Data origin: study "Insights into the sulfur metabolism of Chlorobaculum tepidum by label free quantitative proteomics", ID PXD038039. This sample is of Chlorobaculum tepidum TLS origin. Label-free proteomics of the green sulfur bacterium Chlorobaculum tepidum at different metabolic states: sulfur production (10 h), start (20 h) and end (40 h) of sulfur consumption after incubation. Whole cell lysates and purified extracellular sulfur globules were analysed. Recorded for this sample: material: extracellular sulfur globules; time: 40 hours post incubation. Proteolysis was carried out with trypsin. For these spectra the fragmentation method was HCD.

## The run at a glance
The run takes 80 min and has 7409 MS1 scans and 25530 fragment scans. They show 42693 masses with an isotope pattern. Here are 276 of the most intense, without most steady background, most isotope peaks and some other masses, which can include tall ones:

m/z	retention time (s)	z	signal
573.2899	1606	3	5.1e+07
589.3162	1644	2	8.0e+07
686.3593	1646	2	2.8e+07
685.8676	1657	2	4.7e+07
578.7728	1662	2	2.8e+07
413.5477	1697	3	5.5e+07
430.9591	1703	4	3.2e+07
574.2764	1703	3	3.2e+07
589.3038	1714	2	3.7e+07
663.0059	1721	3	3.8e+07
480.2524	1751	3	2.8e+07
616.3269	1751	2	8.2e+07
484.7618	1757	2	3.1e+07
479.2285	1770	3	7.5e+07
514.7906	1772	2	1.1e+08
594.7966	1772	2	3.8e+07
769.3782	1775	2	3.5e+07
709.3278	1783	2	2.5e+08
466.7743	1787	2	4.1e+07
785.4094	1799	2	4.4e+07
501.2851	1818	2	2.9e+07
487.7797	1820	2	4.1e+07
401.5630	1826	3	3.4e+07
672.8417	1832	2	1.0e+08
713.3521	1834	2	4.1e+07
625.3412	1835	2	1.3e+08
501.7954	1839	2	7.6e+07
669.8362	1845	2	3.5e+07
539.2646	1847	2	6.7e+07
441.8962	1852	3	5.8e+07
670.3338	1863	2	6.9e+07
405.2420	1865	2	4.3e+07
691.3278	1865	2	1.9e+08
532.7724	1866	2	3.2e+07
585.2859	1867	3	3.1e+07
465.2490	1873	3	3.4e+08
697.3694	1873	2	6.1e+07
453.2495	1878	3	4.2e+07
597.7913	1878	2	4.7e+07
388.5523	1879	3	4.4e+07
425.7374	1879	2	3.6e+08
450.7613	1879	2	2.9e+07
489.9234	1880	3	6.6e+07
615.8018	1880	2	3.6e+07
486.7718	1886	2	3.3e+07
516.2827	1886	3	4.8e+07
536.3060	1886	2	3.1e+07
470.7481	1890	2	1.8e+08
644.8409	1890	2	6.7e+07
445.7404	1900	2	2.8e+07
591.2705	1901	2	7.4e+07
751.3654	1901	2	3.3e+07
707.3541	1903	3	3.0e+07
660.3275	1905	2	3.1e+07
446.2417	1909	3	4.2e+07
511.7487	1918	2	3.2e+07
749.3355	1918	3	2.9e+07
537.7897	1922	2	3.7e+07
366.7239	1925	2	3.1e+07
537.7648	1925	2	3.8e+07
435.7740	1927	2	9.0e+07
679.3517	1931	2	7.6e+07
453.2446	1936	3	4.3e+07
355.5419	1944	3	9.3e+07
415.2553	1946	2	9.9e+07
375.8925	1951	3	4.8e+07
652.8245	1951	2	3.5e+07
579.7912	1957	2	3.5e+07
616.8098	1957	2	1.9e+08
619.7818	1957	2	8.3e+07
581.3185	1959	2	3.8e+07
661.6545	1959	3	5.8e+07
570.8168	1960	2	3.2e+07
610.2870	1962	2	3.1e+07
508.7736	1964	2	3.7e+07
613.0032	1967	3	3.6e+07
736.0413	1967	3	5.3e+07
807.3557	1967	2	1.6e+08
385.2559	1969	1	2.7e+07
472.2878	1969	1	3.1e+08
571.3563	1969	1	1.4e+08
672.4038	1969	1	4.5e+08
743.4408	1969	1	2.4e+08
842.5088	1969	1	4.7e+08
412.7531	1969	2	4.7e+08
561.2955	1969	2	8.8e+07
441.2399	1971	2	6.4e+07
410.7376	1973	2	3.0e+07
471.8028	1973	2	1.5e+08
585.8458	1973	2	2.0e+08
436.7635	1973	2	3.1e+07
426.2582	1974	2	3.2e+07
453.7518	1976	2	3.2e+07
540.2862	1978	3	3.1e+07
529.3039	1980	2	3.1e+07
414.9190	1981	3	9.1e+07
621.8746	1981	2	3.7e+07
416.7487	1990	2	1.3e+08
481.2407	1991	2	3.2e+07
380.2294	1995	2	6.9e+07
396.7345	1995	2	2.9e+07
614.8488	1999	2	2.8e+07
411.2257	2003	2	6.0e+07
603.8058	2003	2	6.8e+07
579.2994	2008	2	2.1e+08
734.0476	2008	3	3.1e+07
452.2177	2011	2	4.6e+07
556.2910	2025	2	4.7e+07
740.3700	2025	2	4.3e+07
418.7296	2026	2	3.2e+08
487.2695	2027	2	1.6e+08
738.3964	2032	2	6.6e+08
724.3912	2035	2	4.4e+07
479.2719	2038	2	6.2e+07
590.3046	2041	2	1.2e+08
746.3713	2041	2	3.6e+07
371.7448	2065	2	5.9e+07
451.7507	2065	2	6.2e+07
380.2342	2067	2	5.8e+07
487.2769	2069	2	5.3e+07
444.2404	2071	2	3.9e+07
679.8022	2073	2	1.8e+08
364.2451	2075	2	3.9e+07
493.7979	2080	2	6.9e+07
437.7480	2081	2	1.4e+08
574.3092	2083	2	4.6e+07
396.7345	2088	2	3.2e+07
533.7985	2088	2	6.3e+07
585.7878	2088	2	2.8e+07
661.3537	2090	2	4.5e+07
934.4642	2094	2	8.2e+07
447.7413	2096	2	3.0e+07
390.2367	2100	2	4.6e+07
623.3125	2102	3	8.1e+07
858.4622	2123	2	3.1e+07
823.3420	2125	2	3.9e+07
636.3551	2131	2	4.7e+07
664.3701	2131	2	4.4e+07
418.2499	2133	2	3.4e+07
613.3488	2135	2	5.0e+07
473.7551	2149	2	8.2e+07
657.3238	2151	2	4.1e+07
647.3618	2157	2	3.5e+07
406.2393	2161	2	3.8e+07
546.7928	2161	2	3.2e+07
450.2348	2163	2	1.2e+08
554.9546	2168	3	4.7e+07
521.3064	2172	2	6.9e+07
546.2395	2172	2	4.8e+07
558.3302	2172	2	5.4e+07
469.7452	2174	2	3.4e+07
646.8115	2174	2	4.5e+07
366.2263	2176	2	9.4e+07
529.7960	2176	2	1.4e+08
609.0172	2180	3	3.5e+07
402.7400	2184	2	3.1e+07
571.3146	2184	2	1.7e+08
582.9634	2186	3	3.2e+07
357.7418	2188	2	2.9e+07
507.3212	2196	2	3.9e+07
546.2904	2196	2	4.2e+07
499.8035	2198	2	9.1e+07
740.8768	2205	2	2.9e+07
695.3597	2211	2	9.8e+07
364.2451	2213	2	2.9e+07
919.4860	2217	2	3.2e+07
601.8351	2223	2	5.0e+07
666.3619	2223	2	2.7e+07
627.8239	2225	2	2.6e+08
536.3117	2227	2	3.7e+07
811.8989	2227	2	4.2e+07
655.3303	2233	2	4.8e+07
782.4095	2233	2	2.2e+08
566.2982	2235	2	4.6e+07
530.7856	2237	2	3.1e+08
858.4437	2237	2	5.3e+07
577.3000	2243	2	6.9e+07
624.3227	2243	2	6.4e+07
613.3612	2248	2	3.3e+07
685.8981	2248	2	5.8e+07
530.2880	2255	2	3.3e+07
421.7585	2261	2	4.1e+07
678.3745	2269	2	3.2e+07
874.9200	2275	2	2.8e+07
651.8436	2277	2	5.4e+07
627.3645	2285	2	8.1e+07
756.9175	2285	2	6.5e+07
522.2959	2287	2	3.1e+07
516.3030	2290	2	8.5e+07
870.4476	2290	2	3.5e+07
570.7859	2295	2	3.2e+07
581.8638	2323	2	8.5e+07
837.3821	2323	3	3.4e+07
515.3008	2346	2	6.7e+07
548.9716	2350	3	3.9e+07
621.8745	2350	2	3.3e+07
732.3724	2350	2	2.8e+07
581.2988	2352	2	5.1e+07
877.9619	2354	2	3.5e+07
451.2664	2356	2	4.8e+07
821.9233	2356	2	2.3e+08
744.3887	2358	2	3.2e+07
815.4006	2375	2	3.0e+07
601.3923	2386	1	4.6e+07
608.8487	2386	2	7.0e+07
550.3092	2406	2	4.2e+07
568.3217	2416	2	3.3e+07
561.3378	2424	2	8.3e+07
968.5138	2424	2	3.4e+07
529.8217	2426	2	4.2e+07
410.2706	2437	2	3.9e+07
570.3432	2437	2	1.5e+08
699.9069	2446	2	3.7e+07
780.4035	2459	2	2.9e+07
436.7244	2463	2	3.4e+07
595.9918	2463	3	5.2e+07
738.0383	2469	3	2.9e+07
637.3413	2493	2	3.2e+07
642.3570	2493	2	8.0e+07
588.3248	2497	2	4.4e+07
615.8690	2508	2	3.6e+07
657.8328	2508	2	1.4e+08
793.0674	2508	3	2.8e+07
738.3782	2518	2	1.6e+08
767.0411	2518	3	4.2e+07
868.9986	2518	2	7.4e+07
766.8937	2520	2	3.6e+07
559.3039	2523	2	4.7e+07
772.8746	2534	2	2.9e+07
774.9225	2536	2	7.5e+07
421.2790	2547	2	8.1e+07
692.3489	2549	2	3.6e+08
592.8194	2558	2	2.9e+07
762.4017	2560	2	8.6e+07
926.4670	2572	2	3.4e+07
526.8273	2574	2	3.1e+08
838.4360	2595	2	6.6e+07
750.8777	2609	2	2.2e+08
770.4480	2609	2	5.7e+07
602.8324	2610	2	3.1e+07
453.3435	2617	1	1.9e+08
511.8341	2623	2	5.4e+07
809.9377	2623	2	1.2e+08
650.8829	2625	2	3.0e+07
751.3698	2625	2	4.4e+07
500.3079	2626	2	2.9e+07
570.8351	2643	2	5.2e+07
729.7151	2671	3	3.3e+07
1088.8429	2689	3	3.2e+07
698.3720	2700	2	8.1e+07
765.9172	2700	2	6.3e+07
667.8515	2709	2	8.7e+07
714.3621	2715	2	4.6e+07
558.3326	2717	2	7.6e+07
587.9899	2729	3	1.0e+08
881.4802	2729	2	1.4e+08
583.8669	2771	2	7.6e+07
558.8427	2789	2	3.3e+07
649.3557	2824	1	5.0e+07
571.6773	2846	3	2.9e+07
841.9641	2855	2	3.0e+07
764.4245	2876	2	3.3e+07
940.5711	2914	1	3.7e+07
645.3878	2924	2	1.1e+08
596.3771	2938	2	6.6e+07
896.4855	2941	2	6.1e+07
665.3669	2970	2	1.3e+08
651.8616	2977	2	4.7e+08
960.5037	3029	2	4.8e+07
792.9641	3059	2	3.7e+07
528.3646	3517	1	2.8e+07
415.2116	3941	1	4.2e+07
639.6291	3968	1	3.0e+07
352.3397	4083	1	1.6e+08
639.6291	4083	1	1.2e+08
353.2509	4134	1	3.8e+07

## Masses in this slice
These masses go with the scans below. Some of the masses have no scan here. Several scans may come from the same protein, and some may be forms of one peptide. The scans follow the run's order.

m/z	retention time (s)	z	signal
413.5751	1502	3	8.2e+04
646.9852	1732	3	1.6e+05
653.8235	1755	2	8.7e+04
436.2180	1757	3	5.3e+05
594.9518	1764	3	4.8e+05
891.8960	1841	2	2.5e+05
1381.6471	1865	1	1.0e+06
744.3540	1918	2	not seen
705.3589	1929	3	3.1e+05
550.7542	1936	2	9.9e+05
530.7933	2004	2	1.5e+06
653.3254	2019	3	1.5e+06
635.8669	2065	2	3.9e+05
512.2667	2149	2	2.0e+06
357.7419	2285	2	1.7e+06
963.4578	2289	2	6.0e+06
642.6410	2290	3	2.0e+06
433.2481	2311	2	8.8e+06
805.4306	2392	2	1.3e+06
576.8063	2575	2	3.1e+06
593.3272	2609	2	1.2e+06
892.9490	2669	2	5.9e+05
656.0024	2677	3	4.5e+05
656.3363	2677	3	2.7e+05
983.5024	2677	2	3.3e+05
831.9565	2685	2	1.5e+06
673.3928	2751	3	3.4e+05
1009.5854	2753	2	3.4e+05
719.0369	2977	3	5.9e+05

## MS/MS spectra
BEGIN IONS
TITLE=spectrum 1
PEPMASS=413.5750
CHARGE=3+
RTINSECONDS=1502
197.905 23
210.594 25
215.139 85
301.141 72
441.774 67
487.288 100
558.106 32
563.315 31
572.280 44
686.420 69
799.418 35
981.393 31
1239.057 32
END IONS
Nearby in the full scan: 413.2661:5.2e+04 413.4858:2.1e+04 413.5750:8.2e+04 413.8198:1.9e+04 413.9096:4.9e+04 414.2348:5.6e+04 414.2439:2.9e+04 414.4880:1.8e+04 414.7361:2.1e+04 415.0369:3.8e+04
Identified fragments: y5+ 487.288, y7+ +AK 686.420, y9++ +PV 441.774, y12++ +EGG 563.315, a2+ 215.139
Best hit: IEGGPVAKPATAK 0.90

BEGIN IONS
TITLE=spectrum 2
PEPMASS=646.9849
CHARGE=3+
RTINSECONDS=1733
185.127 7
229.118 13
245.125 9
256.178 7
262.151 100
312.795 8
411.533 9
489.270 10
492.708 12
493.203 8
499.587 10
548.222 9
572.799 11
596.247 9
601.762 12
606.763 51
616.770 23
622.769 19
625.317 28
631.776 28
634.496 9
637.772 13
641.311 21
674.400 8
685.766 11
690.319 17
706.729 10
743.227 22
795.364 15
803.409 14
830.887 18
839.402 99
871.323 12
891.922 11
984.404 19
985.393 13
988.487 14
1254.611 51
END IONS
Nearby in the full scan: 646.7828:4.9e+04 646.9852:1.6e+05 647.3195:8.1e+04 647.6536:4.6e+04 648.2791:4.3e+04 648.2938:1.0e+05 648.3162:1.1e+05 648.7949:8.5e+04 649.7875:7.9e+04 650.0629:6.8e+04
Identified fragments: y2+ +SR 262.151, y7+ 795.364, y11++ 625.317, y16++ 891.922, b6+ 690.319, b9+ +VAQ 988.487, b10++ +R 572.799, b15++ 839.402, y2-NH3+ 245.125, b15-NH3++ 830.887, precursor-NH3+++ 641.311
Best hit: RYSAPDVAQRPYSADSR 0.90

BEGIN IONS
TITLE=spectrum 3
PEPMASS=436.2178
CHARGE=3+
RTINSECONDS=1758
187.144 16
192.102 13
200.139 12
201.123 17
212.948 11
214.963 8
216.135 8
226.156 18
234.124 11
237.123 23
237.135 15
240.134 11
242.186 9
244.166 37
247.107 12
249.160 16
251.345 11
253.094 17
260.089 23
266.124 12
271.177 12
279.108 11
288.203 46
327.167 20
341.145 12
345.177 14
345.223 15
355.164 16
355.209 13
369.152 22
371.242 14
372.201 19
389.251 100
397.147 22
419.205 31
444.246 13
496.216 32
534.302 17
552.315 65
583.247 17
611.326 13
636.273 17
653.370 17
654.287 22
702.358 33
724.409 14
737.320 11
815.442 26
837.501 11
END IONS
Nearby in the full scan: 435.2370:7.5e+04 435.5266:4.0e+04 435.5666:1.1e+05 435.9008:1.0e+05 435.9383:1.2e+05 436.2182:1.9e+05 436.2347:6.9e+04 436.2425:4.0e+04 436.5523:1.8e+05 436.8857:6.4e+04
Identified fragments: y2+ +LR 288.203, y3+ +T 389.251, y4+ +Y 552.315, b3+ +GSD 260.089, b4+ +H 397.147, b5+ +V 496.216, b6+ +S 583.247, b7+ +A 654.287, y2-NH3+ 271.177, y3-H2O+ 371.242, y4-H2O+ 534.302, b7-H2O+ 636.273, b8-H2O+ 737.320, a4+ 369.152, int(HV) 237.135, int(DH) 253.094
Best hit: GSDHVSATYTLR 0.99

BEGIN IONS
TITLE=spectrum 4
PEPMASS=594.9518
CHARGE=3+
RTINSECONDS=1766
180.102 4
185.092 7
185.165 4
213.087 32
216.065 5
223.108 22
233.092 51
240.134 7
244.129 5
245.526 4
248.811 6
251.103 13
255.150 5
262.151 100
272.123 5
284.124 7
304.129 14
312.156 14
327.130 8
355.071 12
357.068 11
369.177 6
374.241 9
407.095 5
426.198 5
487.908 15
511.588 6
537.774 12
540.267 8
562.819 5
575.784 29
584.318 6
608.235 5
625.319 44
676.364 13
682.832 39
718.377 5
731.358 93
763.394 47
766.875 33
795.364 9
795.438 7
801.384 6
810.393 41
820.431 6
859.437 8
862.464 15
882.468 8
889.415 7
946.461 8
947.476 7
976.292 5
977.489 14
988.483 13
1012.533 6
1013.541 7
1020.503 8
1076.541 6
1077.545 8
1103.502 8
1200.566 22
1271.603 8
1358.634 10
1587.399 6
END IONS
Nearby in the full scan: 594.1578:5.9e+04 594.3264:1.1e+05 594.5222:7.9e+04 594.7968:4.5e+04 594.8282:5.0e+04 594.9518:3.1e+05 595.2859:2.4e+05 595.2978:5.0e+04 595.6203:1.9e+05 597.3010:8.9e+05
Relative to scan 2, this peptide measures about 156.10 Da lighter. The peaks in common include that scan's y2+, y7+ and y11++.
Identified fragments: y2+ +SR 262.151, y7+ 795.364, y9++ +QR 540.267, y10++ +A 575.784, y11++ +V 625.319, y12++ +D 682.832, y13++ +P 731.358, y13+++ 487.908, y14++ +A 766.875, y14+++ 511.588, y15++ +S 810.393, b2+ +YS 251.103, b9+ 988.483, y15-H2O++ 801.384, b2-H2O+ 233.092, b3-H2O+ 304.129, a2+ 223.108, int(PD-CO) 185.092, int(PD) 213.087, int(APD) 284.124, int(PDV) 312.156
Best hit: YSAPDVAQRPYSADSR 0.99
Another precursor seems to contribute: GGPDVSGETLTR, 2+, precursor 594.80. Ions: b4+ 327.130, b5+ 426.198, y6+ 676.364, y7+ 763.394, y8+ 862.464, y9+ 977.489

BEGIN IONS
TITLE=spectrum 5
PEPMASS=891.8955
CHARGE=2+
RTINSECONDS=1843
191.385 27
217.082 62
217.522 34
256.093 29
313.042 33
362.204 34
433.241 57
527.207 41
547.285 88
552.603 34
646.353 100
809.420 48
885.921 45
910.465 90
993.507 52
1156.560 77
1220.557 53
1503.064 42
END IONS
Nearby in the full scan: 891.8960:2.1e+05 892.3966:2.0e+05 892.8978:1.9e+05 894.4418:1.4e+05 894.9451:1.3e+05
Identified fragments: y4+ 362.204, y5+ +A 433.241, y6+ +N 547.285, y7+ +V 646.353, y8+ +Y 809.420, y9+ +T 910.465, y11+ +YM(ox) 1220.557, b2+ +TD 217.082, y10-CH4SO+ 993.507, y11-CH4SO+ 1156.560, b3-H2O+ 256.093
Best hit: TDGSTTYM(ox)TYVNAGSAK 0.99

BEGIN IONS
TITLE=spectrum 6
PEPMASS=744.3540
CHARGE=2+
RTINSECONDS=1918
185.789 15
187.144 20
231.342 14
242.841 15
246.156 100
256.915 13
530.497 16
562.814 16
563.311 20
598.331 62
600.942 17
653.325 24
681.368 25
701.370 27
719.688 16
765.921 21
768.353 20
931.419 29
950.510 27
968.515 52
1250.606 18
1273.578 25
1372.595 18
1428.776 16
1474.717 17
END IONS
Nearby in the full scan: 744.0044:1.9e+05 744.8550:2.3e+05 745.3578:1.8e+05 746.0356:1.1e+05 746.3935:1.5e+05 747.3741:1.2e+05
Identified fragments: y5+ 653.325, y6+ +D 768.353, y7+ +Y 931.419, y11+ 1273.578, a2+ 187.144
Best hit: ITGGLDYDNQTYK 0.90

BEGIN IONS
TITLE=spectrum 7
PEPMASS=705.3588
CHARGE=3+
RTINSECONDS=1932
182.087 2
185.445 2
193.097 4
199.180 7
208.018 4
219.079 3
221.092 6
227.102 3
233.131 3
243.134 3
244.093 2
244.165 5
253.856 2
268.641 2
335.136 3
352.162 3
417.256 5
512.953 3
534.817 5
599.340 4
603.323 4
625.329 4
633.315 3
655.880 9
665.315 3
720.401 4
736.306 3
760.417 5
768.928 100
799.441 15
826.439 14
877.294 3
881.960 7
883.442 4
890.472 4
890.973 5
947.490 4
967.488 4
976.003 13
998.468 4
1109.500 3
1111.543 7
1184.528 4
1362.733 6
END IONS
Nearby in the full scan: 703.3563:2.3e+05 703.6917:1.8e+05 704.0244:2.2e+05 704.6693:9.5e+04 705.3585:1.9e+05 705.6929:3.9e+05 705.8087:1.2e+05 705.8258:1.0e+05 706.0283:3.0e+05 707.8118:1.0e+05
Identified fragments: y4+ 417.256, y6+ +GE 603.323, y8+ +PV 799.441, y10++ +RI 534.817, y11++ +E 599.340, y12++ +I 655.880, y13++ +E 720.401, y14++ +P 768.928, y15++ +D 826.439, y16++ +Q 890.472, y17++ +N 947.490, y18++ +G 976.003, b2+ +YG 221.092, b3+ +N 335.136, y14-NH3++ 760.417, y16-NH3++ 881.960, y18-NH3++ 967.488, b10-H2O+ 1184.528, a2+ 193.097, int(PE) 227.102, int(EI) 243.134, int(QD) 244.093, int(PEIER) 625.329, y16++ 13C 890.973
Best hit: YGNQDPEIERIPVGEGGKR 0.99

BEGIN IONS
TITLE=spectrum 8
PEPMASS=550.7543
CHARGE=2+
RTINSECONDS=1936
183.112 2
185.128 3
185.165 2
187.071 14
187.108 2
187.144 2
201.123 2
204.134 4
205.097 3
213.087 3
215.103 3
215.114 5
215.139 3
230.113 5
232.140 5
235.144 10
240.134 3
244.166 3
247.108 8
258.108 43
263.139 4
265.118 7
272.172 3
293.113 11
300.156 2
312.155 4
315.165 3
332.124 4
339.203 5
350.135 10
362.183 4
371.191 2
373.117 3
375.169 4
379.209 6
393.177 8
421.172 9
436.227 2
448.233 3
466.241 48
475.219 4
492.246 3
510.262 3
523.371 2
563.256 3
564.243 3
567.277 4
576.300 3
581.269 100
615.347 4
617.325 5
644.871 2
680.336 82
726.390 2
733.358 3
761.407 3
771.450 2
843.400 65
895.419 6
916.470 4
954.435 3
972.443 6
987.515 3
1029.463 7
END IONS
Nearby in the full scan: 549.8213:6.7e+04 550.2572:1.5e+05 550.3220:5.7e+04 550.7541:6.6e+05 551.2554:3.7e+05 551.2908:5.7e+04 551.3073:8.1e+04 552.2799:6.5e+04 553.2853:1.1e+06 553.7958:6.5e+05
Identified fragments: y2+ +GR 232.140, y3+ +F 379.209, y4+ +S 466.241, y5+ +D 581.269, y6+ +V 680.336, y7+ +Y 843.400, y8+ +E 972.443, y9+ +G 1029.463, b3+ +AGE 258.108, b4+ +Y 421.172, y2-NH3+ 215.114, y3-NH3+ 362.183, y4-H2O+ 448.233, y5-H2O+ 563.256, y5-NH3+ 564.243, y8-H2O+ 954.435, a3+ 230.113, a4+ 393.177, int(GE) 187.071, int(VD-CO) 187.108, int(FG) 205.097, int(VD) 215.103, int(YV-CO) 235.144, int(YV) 263.139, int(EY-CO) 265.118, int(EY) 293.113, int(GEY-H2O) 332.124, int(GEY) 350.135
Best hit: AGEYVDSFGR 0.99

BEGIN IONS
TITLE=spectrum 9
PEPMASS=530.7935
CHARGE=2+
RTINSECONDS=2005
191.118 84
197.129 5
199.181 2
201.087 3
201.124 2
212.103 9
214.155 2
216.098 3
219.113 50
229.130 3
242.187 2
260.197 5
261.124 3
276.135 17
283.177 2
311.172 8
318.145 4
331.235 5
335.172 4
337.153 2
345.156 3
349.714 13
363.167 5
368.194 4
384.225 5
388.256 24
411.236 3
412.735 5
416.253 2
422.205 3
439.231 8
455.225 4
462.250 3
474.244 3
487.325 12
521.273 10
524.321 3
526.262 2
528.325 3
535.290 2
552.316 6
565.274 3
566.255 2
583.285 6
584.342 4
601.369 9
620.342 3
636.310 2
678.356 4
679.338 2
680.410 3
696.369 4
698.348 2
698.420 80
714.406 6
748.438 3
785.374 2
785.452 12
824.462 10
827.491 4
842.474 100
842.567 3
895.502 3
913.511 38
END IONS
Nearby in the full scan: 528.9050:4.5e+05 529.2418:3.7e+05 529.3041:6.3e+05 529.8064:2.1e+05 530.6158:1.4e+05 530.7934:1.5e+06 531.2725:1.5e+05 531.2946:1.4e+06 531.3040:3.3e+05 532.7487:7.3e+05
Identified fragments: y2+ +LK 260.197, y3+ +A 331.235, y4+ +G 388.256, y5+ +V 487.325, y6+ +N 601.369, y7+ +P 698.420, y7++ 349.714, y8+ +S 785.452, y9+ +G 842.474, y10+ +A 913.511, b2+ +FA 219.113, b3+ +G 276.135, b4+ +S 363.167, y2-H2O+ 242.187, y6-NH3+ 584.342, y8-H2O++ 384.225, y9-H2O+ 824.462, y9-H2O++ 412.735, y10-H2O+ 895.502, b4-H2O+ 345.156, a2+ 191.118, a4+ 335.172, int(PN) 212.103, int(AGS) 216.098, int(PNV) 311.172, int(PNVG) 368.194, int(PNVGA) 439.231, int(PNVGAL) 552.316
Best hit: FAGSPNVGALK 0.99

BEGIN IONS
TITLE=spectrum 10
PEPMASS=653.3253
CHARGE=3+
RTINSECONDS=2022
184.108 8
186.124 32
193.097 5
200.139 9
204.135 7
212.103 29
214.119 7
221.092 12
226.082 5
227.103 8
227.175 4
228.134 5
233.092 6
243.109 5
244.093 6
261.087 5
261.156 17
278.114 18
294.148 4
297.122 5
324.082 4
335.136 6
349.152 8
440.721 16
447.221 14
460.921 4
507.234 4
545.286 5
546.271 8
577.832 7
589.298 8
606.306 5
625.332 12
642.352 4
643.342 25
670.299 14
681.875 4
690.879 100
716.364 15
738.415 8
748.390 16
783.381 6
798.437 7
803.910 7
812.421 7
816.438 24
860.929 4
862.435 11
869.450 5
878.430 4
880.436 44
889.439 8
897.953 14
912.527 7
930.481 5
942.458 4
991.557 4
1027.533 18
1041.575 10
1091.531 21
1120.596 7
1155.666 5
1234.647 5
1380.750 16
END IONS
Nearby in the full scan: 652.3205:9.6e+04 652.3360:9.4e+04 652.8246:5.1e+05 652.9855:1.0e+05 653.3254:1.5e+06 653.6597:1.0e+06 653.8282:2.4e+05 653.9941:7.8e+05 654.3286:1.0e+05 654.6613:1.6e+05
Relative to scan 7, this peptide measures about 156.10 Da lighter. The peaks in common include that scan's b2+ and b3+. Moved by the same mass, divided by the ion's charge: that scan's y4+ to 261.156 (y3+ here), y6+ to 447.221 (y5+ here), y8+ to 643.342 (y7+ here), y12++ to 577.832 (y11++ here), y13++ to 642.352 (y12++ here).
Identified fragments: y2+ +GK 204.135, y3+ +G 261.156, y5+ +GE 447.221, y7+ +PV 643.342, y9+ +RI 912.527, y10+ +E 1041.575, y11++ +I 577.832, y12++ +E 642.352, y13+ +P 1380.750, y13++ 690.879, y14++ +D 748.390, y15++ +Q 812.421, y16++ +N 869.450, y17++ +G 897.953, b2+ +YG 221.092, b3+ +N 335.136, y2-H2O+ 186.124, y7-H2O+ 625.332, y8-H2O+ 738.415, y13-H2O++ 681.875, y15-NH3++ 803.910, y16-NH3++ 860.929, y17-NH3++ 889.439, a2+ 193.097, int(PE) 227.103, int(NQ) 243.109, int(QD) 244.093
Best hit: YGNQDPEIERIPVGEGGK 0.99
Another precursor seems to contribute: NVPNPIYM(ox)QGR, 2+, precursor 652.82. Ions: b2+ 214.119, y4+ 507.234, y5+ 670.299, y6+ 783.381, y7+ 880.436, y9+ 1091.531

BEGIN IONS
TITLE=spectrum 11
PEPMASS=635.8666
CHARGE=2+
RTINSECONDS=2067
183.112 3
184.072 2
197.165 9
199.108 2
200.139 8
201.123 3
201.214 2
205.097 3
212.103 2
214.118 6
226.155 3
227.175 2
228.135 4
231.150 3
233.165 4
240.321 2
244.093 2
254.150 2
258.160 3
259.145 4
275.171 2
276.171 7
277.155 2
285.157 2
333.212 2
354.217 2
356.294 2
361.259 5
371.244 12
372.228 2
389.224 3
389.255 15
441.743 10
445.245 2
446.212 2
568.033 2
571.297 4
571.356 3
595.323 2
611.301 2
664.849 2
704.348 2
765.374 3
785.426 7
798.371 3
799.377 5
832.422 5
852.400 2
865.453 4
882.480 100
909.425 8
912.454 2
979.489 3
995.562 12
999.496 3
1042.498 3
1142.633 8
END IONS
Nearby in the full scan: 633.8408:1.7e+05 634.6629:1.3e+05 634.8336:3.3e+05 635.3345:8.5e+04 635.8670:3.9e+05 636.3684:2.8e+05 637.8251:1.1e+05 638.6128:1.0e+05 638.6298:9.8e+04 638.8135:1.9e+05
Identified fragments: y3+ +PVR 371.244, y8+ 785.426, y9+ +P 882.480, y9++ 441.743, y10+ +I 995.562, y11+ +F 1142.633, b2+ +KF 276.171, b3+ +I 389.255, y3-NH3+ 354.217, y9-NH3+ 865.453, b2-H2O+ 258.160, b2-NH3+ 259.145, b3-NH3+ 372.228, a3+ 361.259, int(PGG) 212.103, int(VN) 214.118
Best hit: KFIPGGVNSPVR 0.90

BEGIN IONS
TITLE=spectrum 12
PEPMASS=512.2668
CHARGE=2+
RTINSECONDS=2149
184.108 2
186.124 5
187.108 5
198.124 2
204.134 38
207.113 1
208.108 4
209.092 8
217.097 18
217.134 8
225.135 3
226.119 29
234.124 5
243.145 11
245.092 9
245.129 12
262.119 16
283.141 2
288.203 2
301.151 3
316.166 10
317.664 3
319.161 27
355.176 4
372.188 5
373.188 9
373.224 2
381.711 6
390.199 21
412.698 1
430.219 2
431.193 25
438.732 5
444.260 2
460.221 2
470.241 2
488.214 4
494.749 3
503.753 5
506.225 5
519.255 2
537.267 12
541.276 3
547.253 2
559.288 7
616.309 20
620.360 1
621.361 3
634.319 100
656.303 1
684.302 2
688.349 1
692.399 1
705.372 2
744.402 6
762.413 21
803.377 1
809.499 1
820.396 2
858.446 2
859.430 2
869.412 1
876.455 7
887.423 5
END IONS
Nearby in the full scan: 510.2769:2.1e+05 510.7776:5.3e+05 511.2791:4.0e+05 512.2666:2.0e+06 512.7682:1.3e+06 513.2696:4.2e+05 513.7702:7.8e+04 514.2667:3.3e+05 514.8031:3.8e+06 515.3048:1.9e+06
Identified fragments: nothing assigned
Best hit: no reliable match

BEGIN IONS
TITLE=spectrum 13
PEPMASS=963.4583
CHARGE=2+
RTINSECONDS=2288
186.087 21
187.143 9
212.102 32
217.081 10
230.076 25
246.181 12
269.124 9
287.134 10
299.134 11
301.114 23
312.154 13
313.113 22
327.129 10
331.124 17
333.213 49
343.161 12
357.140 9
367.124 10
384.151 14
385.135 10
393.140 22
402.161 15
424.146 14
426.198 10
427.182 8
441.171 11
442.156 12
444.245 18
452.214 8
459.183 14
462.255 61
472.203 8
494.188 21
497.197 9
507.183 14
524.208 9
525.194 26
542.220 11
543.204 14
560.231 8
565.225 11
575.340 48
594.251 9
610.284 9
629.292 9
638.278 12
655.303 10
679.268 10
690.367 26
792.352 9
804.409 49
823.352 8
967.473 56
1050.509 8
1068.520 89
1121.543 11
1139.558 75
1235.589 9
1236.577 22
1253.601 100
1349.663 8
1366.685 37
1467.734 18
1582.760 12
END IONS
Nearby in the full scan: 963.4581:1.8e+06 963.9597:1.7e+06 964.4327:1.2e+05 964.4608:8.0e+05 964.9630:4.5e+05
Identified fragments: y2+ +VK 246.181, y3+ +S 333.213, y4+ +E 462.255, y5+ +I 575.340, y6+ +D 690.367, y7+ +N 804.409, y8+ +Y 967.473, y9+ +T 1068.520, y10+ +A 1139.558, y11+ +N 1253.601, y12+ +L 1366.685, y13+ +T 1467.734, y14+ +D 1582.760, b5+ 459.183, b6+ +T 560.231, y4-H2O+ 444.245, y9-H2O+ 1050.509, y10-H2O+ 1121.543, y11-H2O+ 1235.589, y11-NH3+ 1236.577, y12-NH3+ 1349.663, b3-H2O+ 212.102, b4-NH3+ 327.129, b5-H2O+ 441.171, b5-NH3+ 442.156, b6-H2O+ 542.220, b6-NH3+ 543.204, b7-H2O+ 655.303, int(AN) 186.087, int(DT) 217.081, int(ND) 230.076, int(TAN-H2O) 269.124, int(TAN) 287.134, int(AND) 301.114, int(NDT-H2O) 313.113, int(NDT) 331.124, int(NDI) 343.161, int(YND) 393.140, int(TAND) 402.161, int(NDIE) 472.203, int(TYND) 494.188
Best hit: GTANDTLNATYNDIESVK 0.99

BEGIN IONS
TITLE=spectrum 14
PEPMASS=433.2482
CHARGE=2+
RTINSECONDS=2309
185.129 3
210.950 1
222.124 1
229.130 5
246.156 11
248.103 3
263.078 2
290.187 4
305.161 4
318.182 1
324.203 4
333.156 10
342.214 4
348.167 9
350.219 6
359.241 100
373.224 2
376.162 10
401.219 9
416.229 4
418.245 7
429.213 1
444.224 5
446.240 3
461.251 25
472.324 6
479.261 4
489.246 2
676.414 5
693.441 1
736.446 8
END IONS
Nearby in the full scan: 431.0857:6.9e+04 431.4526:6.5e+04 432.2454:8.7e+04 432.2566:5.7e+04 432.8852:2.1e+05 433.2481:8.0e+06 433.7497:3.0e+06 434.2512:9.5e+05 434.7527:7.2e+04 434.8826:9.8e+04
Identified fragments: nothing assigned
Best hit: no reliable match

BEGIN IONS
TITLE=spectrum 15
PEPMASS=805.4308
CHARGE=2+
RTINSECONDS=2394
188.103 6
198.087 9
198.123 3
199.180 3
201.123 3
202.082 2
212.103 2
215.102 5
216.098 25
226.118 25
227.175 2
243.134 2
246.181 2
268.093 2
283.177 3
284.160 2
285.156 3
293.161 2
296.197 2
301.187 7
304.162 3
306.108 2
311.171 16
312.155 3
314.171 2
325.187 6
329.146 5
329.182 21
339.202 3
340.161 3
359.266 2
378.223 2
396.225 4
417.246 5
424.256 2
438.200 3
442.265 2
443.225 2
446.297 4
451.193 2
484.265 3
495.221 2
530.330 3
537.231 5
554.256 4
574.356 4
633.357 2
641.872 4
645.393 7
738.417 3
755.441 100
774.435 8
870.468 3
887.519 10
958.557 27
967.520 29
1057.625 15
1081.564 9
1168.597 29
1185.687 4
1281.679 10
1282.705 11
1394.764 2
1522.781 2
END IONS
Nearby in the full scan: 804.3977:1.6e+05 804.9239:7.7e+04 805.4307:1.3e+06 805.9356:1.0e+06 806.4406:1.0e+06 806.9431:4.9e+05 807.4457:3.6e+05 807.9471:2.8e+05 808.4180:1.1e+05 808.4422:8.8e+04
Identified fragments: y2+ +ER 304.162, y3+ +L 417.246, y4+ +I 530.330, y6+ +PQ 755.441, y7+ +D 870.468, y8+ +P 967.520, y8++ 484.265, y9+ +N 1081.564, y10+ +S 1168.597, y11+ +I 1281.679, y12+ +L 1394.764, b2+ +NT 216.098, b3+ +L 329.182, b4+ +I 442.265, y6-NH3+ 738.417, b2-H2O+ 198.087, b3-H2O+ 311.171, b3-NH3+ 312.155, b4-H2O+ 424.256, a2+ 188.103, a3+ 301.187, int(PQ-CO) 198.123, int(LI-CO) 199.180, int(IS) 201.123, int(SN) 202.082, int(NP) 212.103, int(PQ) 226.118, int(LI) 227.175, int(LE) 243.134, int(PQI) 339.202, int(PDPQ) 438.200
Best hit: NTLISNPDPQILER 0.99

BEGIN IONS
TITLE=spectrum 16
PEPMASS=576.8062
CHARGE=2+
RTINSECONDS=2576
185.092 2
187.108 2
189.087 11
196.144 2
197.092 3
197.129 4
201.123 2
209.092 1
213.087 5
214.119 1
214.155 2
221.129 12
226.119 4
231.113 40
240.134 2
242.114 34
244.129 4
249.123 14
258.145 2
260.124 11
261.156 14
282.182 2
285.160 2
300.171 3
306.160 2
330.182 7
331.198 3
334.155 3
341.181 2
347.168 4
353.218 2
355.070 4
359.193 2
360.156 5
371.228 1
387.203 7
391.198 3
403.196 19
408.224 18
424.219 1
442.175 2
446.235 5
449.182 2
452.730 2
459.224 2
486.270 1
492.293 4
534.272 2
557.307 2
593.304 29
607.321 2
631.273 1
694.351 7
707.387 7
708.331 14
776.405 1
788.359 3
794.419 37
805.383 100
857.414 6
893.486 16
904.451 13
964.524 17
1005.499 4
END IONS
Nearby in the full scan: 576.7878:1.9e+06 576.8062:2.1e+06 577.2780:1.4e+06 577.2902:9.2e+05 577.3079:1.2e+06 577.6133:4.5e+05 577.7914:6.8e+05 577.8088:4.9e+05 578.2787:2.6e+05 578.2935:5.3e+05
Identified fragments: y2+ +NK 261.156, y3+ +F 408.224, y5+ +LW 707.387, y6+ +S 794.419, y7+ +V 893.486, y8+ +A 964.524, b2+ +ST 189.087, b3+ +A 260.124, b4+ +V 359.193, y2-NH3+ 244.129, y3-NH3+ 391.198, y6-H2O+ 776.405, b3-H2O+ 242.114, b4-H2O+ 341.181, a4+ 331.198, int(AVS-H2O) 240.134, int(AVS) 258.145, int(AVSL) 371.228, int(SLW) 387.203, int(VSLW) 486.270, int(SLWF) 534.272
Best hit: STAVSLWFNK 0.99
Another precursor seems to contribute: FTVPDFVGDR, 2+, precursor 576.79. Ions: b2+ 249.123, y3+ 347.168, y4+ 446.235, y5+ 593.304, y6+ 708.331, y7+ 805.383, y8+ 904.451, y9+ 1005.499

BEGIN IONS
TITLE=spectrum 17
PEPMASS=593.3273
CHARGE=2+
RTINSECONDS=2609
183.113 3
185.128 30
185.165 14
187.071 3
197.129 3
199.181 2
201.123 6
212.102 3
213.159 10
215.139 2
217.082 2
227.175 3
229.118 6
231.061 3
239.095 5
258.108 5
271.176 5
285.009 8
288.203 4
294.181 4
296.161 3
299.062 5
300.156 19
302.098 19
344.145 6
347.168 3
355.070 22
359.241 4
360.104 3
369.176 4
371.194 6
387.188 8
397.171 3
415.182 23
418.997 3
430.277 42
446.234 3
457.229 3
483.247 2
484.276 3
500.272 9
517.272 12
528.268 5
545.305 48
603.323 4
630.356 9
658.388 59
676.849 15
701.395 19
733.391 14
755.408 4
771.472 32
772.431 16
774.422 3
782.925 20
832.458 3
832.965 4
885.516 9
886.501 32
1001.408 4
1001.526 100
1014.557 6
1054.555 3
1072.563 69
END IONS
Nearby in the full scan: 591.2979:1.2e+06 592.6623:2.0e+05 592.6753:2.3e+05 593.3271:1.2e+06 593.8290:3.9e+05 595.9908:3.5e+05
Identified fragments: y2+ +IR 288.203, y3+ +A 359.241, y4+ +A 430.277, y5+ +D 545.305, y6+ +L 658.388, y7+ +L 771.472, y8+ +D 886.501, y9+ +D 1001.526, y10+ +A 1072.563, b2+ +IA 185.128, b3+ +D 300.156, b4+ +D 415.182, b5+ +L 528.268, y2-NH3+ 271.176, y10-H2O+ 1054.555, b4-H2O+ 397.171, a4+ 387.188, a5+ 500.272, int(AD) 187.071, int(LL-CO) 199.181, int(DL-CO) 201.123, int(LL) 227.175, int(DL) 229.118, int(DD) 231.061, int(DAA) 258.108, int(ADD) 302.098, int(DDL) 344.145, int(LDAA) 371.194, int(DDLL) 457.229
Best hit: IADDLLDAAIR 0.99

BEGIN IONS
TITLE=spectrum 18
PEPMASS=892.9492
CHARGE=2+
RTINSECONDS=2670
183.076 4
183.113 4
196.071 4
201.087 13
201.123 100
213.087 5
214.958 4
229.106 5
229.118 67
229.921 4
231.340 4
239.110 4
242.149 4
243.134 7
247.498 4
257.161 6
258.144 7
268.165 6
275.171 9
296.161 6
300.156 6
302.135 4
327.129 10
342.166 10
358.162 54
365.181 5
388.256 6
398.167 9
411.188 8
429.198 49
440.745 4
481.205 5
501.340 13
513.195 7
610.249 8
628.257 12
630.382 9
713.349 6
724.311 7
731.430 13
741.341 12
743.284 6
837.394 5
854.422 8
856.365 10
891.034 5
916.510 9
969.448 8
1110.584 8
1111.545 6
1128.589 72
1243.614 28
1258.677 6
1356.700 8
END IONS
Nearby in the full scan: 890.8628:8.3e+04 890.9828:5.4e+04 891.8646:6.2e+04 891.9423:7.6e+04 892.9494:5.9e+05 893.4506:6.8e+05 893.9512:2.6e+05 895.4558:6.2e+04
Identified fragments: y2+ +QK 275.171, y3+ +L 388.256, y4+ +L 501.340, y5+ +E 630.382, y6+ +T 731.430, y8+ +NA 916.510, y10+ +PD 1128.589, y11+ +D 1243.614, y12+ +L 1356.700, b2+ +DI 229.118, b3+ +E 358.162, b4+ +A 429.198, y2-H2O+ 257.161, y2-NH3+ 258.144, y10-H2O+ 1110.584, b4-H2O+ 411.188, a2+ 201.123, int(EA-H2O) 183.076, int(EA) 201.087, int(DP) 213.087, int(LQ) 242.149, int(IE) 243.134, int(ALD) 300.156, int(ATE) 302.135, int(PDN) 327.129, int(PDNA) 398.167, int(PDNATE) 628.257
Best hit: DIEALDPDNATELLQK 0.99

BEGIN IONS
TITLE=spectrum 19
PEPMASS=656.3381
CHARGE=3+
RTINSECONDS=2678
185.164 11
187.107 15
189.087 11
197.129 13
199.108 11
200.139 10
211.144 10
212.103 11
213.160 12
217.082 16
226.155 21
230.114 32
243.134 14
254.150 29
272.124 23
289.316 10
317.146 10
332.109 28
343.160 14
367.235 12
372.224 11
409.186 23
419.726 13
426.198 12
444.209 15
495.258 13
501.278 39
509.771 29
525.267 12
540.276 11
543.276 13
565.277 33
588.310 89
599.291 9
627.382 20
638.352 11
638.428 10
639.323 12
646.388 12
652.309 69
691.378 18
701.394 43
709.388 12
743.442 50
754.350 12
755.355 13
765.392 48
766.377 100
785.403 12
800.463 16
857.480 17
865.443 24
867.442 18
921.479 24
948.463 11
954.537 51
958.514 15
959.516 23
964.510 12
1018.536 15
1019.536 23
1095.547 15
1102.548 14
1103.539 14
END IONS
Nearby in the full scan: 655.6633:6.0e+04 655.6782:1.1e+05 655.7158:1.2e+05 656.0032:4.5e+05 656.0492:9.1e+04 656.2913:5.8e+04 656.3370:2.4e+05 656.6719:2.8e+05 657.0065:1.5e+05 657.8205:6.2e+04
Identified fragments: y3+ +SM(ox)R 409.186, y5+ +GV 565.277, y6+ +S 652.309, y7+ +L 765.392, y9+ +GV 921.479, y10+ +P 1018.536, y10++ 509.771, b3+ +TAG 230.114, b5+ +VD 444.209, b6+ +V 543.276, b8+ +IE 785.403, b9+ +Y 948.463, b11+ +PG 1102.548, y5-CH4SO+ 501.278, y6-CH4SO+ 588.310, y7-CH4SO+ 701.394, y8-CH4SO+ 800.463, y9-CH4SO+ 857.480, y10-CH4SO+ 954.537, b3-H2O+ 212.103, b5-H2O+ 426.198, b6-H2O+ 525.267, b7-H2O+ 638.352, int(PGV) 254.150, int(GVD) 272.124, int(AGVD) 343.160, int(PGVL) 367.235, y10+ 13C 1019.536
Best hit: TAGVDVIEYPGVLSGVSM(ox)R isolated at M+1 0.99

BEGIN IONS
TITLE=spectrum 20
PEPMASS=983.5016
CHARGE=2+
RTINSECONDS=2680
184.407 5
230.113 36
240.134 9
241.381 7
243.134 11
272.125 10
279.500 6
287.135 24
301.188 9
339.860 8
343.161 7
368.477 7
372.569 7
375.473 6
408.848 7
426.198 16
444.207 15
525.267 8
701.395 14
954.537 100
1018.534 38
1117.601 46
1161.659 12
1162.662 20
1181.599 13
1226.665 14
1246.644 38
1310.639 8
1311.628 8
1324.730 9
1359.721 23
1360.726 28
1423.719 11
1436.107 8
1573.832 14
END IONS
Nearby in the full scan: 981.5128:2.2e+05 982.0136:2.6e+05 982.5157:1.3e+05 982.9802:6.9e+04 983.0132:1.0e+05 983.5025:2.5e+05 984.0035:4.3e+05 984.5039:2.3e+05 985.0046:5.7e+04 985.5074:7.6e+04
Identified fragments: y10+ 1018.534, y11+ +Y 1181.599, y12+ +E 1310.639, y13+ +I 1423.719, b3+ +TAG 230.113, b5+ +VD 444.207, y7-CH4SO+ 701.395, y10-CH4SO+ 954.537, y11-CH4SO+ 1117.601, y12-CH4SO+ 1246.644, y13-CH4SO+ 1359.721, b5-H2O+ 426.198, b6-H2O+ 525.267, int(GVD) 272.125, int(AGVD) 343.161, y13-CH4SO+ 13C 1360.726
Best hit: TAGVDVIEYPGVLSGVSM(ox)R 0.90

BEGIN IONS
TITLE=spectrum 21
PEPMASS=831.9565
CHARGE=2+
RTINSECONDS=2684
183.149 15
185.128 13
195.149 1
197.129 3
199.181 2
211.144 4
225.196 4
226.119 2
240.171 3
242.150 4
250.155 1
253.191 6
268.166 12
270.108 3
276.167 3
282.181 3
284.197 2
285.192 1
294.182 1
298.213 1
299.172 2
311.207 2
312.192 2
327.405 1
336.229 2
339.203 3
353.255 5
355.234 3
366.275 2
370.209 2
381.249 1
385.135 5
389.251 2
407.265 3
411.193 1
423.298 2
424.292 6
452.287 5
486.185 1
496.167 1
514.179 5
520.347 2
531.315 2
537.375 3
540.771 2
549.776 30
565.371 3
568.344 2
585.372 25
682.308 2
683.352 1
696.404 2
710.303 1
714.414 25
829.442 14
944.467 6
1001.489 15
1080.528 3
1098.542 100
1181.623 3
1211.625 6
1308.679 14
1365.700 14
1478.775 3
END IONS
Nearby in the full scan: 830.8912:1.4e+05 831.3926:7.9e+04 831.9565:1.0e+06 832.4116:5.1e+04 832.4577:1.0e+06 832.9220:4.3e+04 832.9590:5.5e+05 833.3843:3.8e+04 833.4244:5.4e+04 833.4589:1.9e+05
Identified fragments: y2+ +TR 276.167, y3+ +L 389.251, y5+ +PV 585.372, y6+ +E 714.414, y7+ +D 829.442, y8+ +D 944.467, y9+ +G 1001.489, y10+ +P 1098.542, y10++ 549.776, y11+ +L 1211.625, y12+ +P 1308.679, y13+ +G 1365.700, y13++ 683.352, y14+ +L 1478.775, b2+ +AL 185.128, b3+ +L 298.213, b4+ +G 355.234, b5+ +P 452.287, b6+ +L 565.371, y5-NH3+ 568.344, y6-H2O+ 696.404, y10-H2O+ 1080.528, y10-H2O++ 540.771, a5+ 424.292, a6+ 537.375, int(PL-CO) 183.149, int(PV) 197.129, int(PL) 211.144, int(LGP) 268.166, int(PGD) 270.108, int(LLG) 284.197, int(LLGP) 381.249, int(PGDD) 385.135, int(PGDDE) 514.179
Best hit: ALLGPLPGDDEPVLTR 0.99

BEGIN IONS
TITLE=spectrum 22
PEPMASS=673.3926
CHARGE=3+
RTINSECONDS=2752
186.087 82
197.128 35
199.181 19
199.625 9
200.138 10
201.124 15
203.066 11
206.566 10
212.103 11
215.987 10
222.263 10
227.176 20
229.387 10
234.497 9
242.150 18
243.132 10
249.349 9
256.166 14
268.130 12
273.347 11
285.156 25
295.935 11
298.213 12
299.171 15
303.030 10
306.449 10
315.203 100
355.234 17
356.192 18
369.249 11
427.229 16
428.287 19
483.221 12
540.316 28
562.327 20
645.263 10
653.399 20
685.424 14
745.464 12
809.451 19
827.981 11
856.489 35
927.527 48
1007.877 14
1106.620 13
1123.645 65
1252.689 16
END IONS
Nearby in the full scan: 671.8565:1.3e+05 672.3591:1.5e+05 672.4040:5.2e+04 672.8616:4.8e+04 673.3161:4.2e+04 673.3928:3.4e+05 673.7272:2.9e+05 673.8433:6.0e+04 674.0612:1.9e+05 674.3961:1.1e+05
Identified fragments: y3+ +PAK 315.203, y4+ +I 428.287, y7+ +TGV 685.424, y9+ +GN 856.489, y10+ +A 927.527, y12+ +PV 1123.645, y12++ 562.327, y13+ +E 1252.689, b2+ +GQ 186.087, b3+ +V 285.156, b4+ +A 356.192, b5+ +A 427.229, b6+ +I 540.316, b7+ +I 653.399, y2-H2O+ 200.138, y2-NH3+ 201.124, y12-NH3+ 1106.620, b3-NH3+ 268.130, int(PV) 197.128, int(II-CO) 199.181, int(II) 227.176, int(VAA) 242.150, int(IE) 243.132, int(AAI) 256.166, int(AII) 298.213, int(QVA) 299.171, int(VAAI) 355.234, int(AAII) 369.249
Best hit: GQVAAIIIEPVAGNTGVIPAK 0.99

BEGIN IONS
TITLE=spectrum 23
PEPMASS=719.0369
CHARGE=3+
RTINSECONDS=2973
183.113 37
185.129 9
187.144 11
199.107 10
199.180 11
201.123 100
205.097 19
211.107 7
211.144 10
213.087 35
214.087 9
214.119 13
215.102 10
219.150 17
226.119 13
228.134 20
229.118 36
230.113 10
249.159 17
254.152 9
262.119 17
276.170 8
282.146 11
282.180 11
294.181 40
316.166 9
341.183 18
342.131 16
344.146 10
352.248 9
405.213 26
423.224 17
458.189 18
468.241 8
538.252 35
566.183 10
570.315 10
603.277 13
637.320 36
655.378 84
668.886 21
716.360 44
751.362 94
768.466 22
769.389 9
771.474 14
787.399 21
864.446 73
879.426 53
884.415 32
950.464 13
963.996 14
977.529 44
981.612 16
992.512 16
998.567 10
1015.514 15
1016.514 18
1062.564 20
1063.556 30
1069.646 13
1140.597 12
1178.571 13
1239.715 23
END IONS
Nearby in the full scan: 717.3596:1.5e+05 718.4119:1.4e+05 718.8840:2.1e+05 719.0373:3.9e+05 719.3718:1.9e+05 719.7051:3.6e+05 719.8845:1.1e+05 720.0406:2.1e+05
Identified fragments: y2+ +FK 294.181, y3+ +E 423.224, y4+ +D 538.252, y5+ +V 637.320, y6+ +N 751.362, y7+ +L 864.446, y8+ +L 977.529, y9+ +Y 1140.597, y16++ 963.996, b2+ +EV 229.118, b7+ 787.399, b9+ +DL 1015.514, b10+ +Y 1178.571, y2-H2O+ 276.170, y3-H2O+ 405.213, b2-H2O+ 211.107, b3-H2O+ 282.146, b7-H2O+ 769.389, b8-H2O+ 884.415, a2+ 201.123, int(PD) 213.087, int(NV) 214.119, int(VD) 215.102, int(LN) 228.134, int(PDK) 341.183, int(VDE) 344.146, int(NVDE) 458.189, int(PDKFD) 603.277, int(PDKFDL) 716.360, b9+ 13C 1016.514
Best hit: EVAPDKFDLYLLNVDEFK 0.99

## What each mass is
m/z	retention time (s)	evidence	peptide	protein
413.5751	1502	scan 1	IEGGPVAKPATAK	Uncharacterized protein (Q8KFN1)
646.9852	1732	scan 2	RYSAPDVAQRPYSADSR	Receptor, putative (Q8KFA4)
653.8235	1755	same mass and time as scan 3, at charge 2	GSDHVSATYTLR	blc
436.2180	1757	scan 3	GSDHVSATYTLR	blc
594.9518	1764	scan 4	YSAPDVAQRPYSADSR	Receptor, putative (Q8KFA4)
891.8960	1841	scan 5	TDGSTTYM(ox)TYVNAGSAK	Receptor, putative (Q8KFA4)
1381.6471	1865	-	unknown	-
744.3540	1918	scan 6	ITGGLDYDNQTYK	Receptor, putative (Q8KFA4)
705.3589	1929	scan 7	YGNQDPEIERIPVGEGGKR	Uncharacterized protein (Q8KFN1)
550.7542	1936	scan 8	AGEYVDSFGR	Receptor, putative (Q8KFA4)
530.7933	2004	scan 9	FAGSPNVGALK	blc
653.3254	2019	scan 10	YGNQDPEIERIPVGEGGK	Uncharacterized protein (Q8KFN1)
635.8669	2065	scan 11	KFIPGGVNSPVR	hemL
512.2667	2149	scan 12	unknown	-
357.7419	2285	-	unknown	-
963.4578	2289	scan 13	GTANDTLNATYNDIESVK	hemL
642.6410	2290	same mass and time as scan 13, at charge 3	GTANDTLNATYNDIESVK	hemL
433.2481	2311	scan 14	unknown	-
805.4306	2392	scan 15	NTLISNPDPQILER	Receptor, putative (Q8KFA4)
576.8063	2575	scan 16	STAVSLWFNK	Uncharacterized protein (Q8KFN1)
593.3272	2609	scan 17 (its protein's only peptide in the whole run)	IADDLLDAAIR	AslB/AtsB family protein (Q8KE97) (rests on one peptide)
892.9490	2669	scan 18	DIEALDPDNATELLQK	Receptor, putative (Q8KFA4)
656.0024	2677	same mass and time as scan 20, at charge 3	TAGVDVIEYPGVLSGVSM(ox)R	Receptor, putative (Q8KFA4)
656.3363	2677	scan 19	TAGVDVIEYPGVLSGVSM(ox)R isolated at M+1	Receptor, putative (Q8KFA4)
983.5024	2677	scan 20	TAGVDVIEYPGVLSGVSM(ox)R	Receptor, putative (Q8KFA4)
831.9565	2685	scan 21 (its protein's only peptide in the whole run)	ALLGPLPGDDEPVLTR	Phosphate transport system permease protein PstA (Q8KDZ6) (rests on one peptide)
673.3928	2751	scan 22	GQVAAIIIEPVAGNTGVIPAK	hemL
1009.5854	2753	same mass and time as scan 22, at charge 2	GQVAAIIIEPVAGNTGVIPAK	hemL
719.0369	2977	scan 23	EVAPDKFDLYLLNVDEFK	Uncharacterized protein (Q8KFN1)

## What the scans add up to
- Scans 1, 7, 10, 16 and 23: 5 peptides of Uncharacterized protein (CT0291, Q8KFN1). These scans cover residues 19-36, 81-93 and 128-156 of its 163 residues.
- Scans 2, 4, 5, 6, 8, 15, 18, 19 and 20: 8 peptides of Receptor, putative (CT0423, Q8KFA4). These scans cover residues 142-176, 295-308, 437-449, 452-468, 554-563 and 613-629 of its 779 residues.
- Scans 3 and 9: 2 peptides of Outer membrane lipoprotein Blc (blc, Q8KBG4). These scans cover residues 53-64 and 92-102 of its 172 residues.
- Scans 11, 13 and 22: 3 peptides of Glutamate-1-semialdehyde 2,1-aminomutase (hemL, Q8KAQ7). These scans cover residues 16-27, 175-192 and 200-220 of its 431 residues.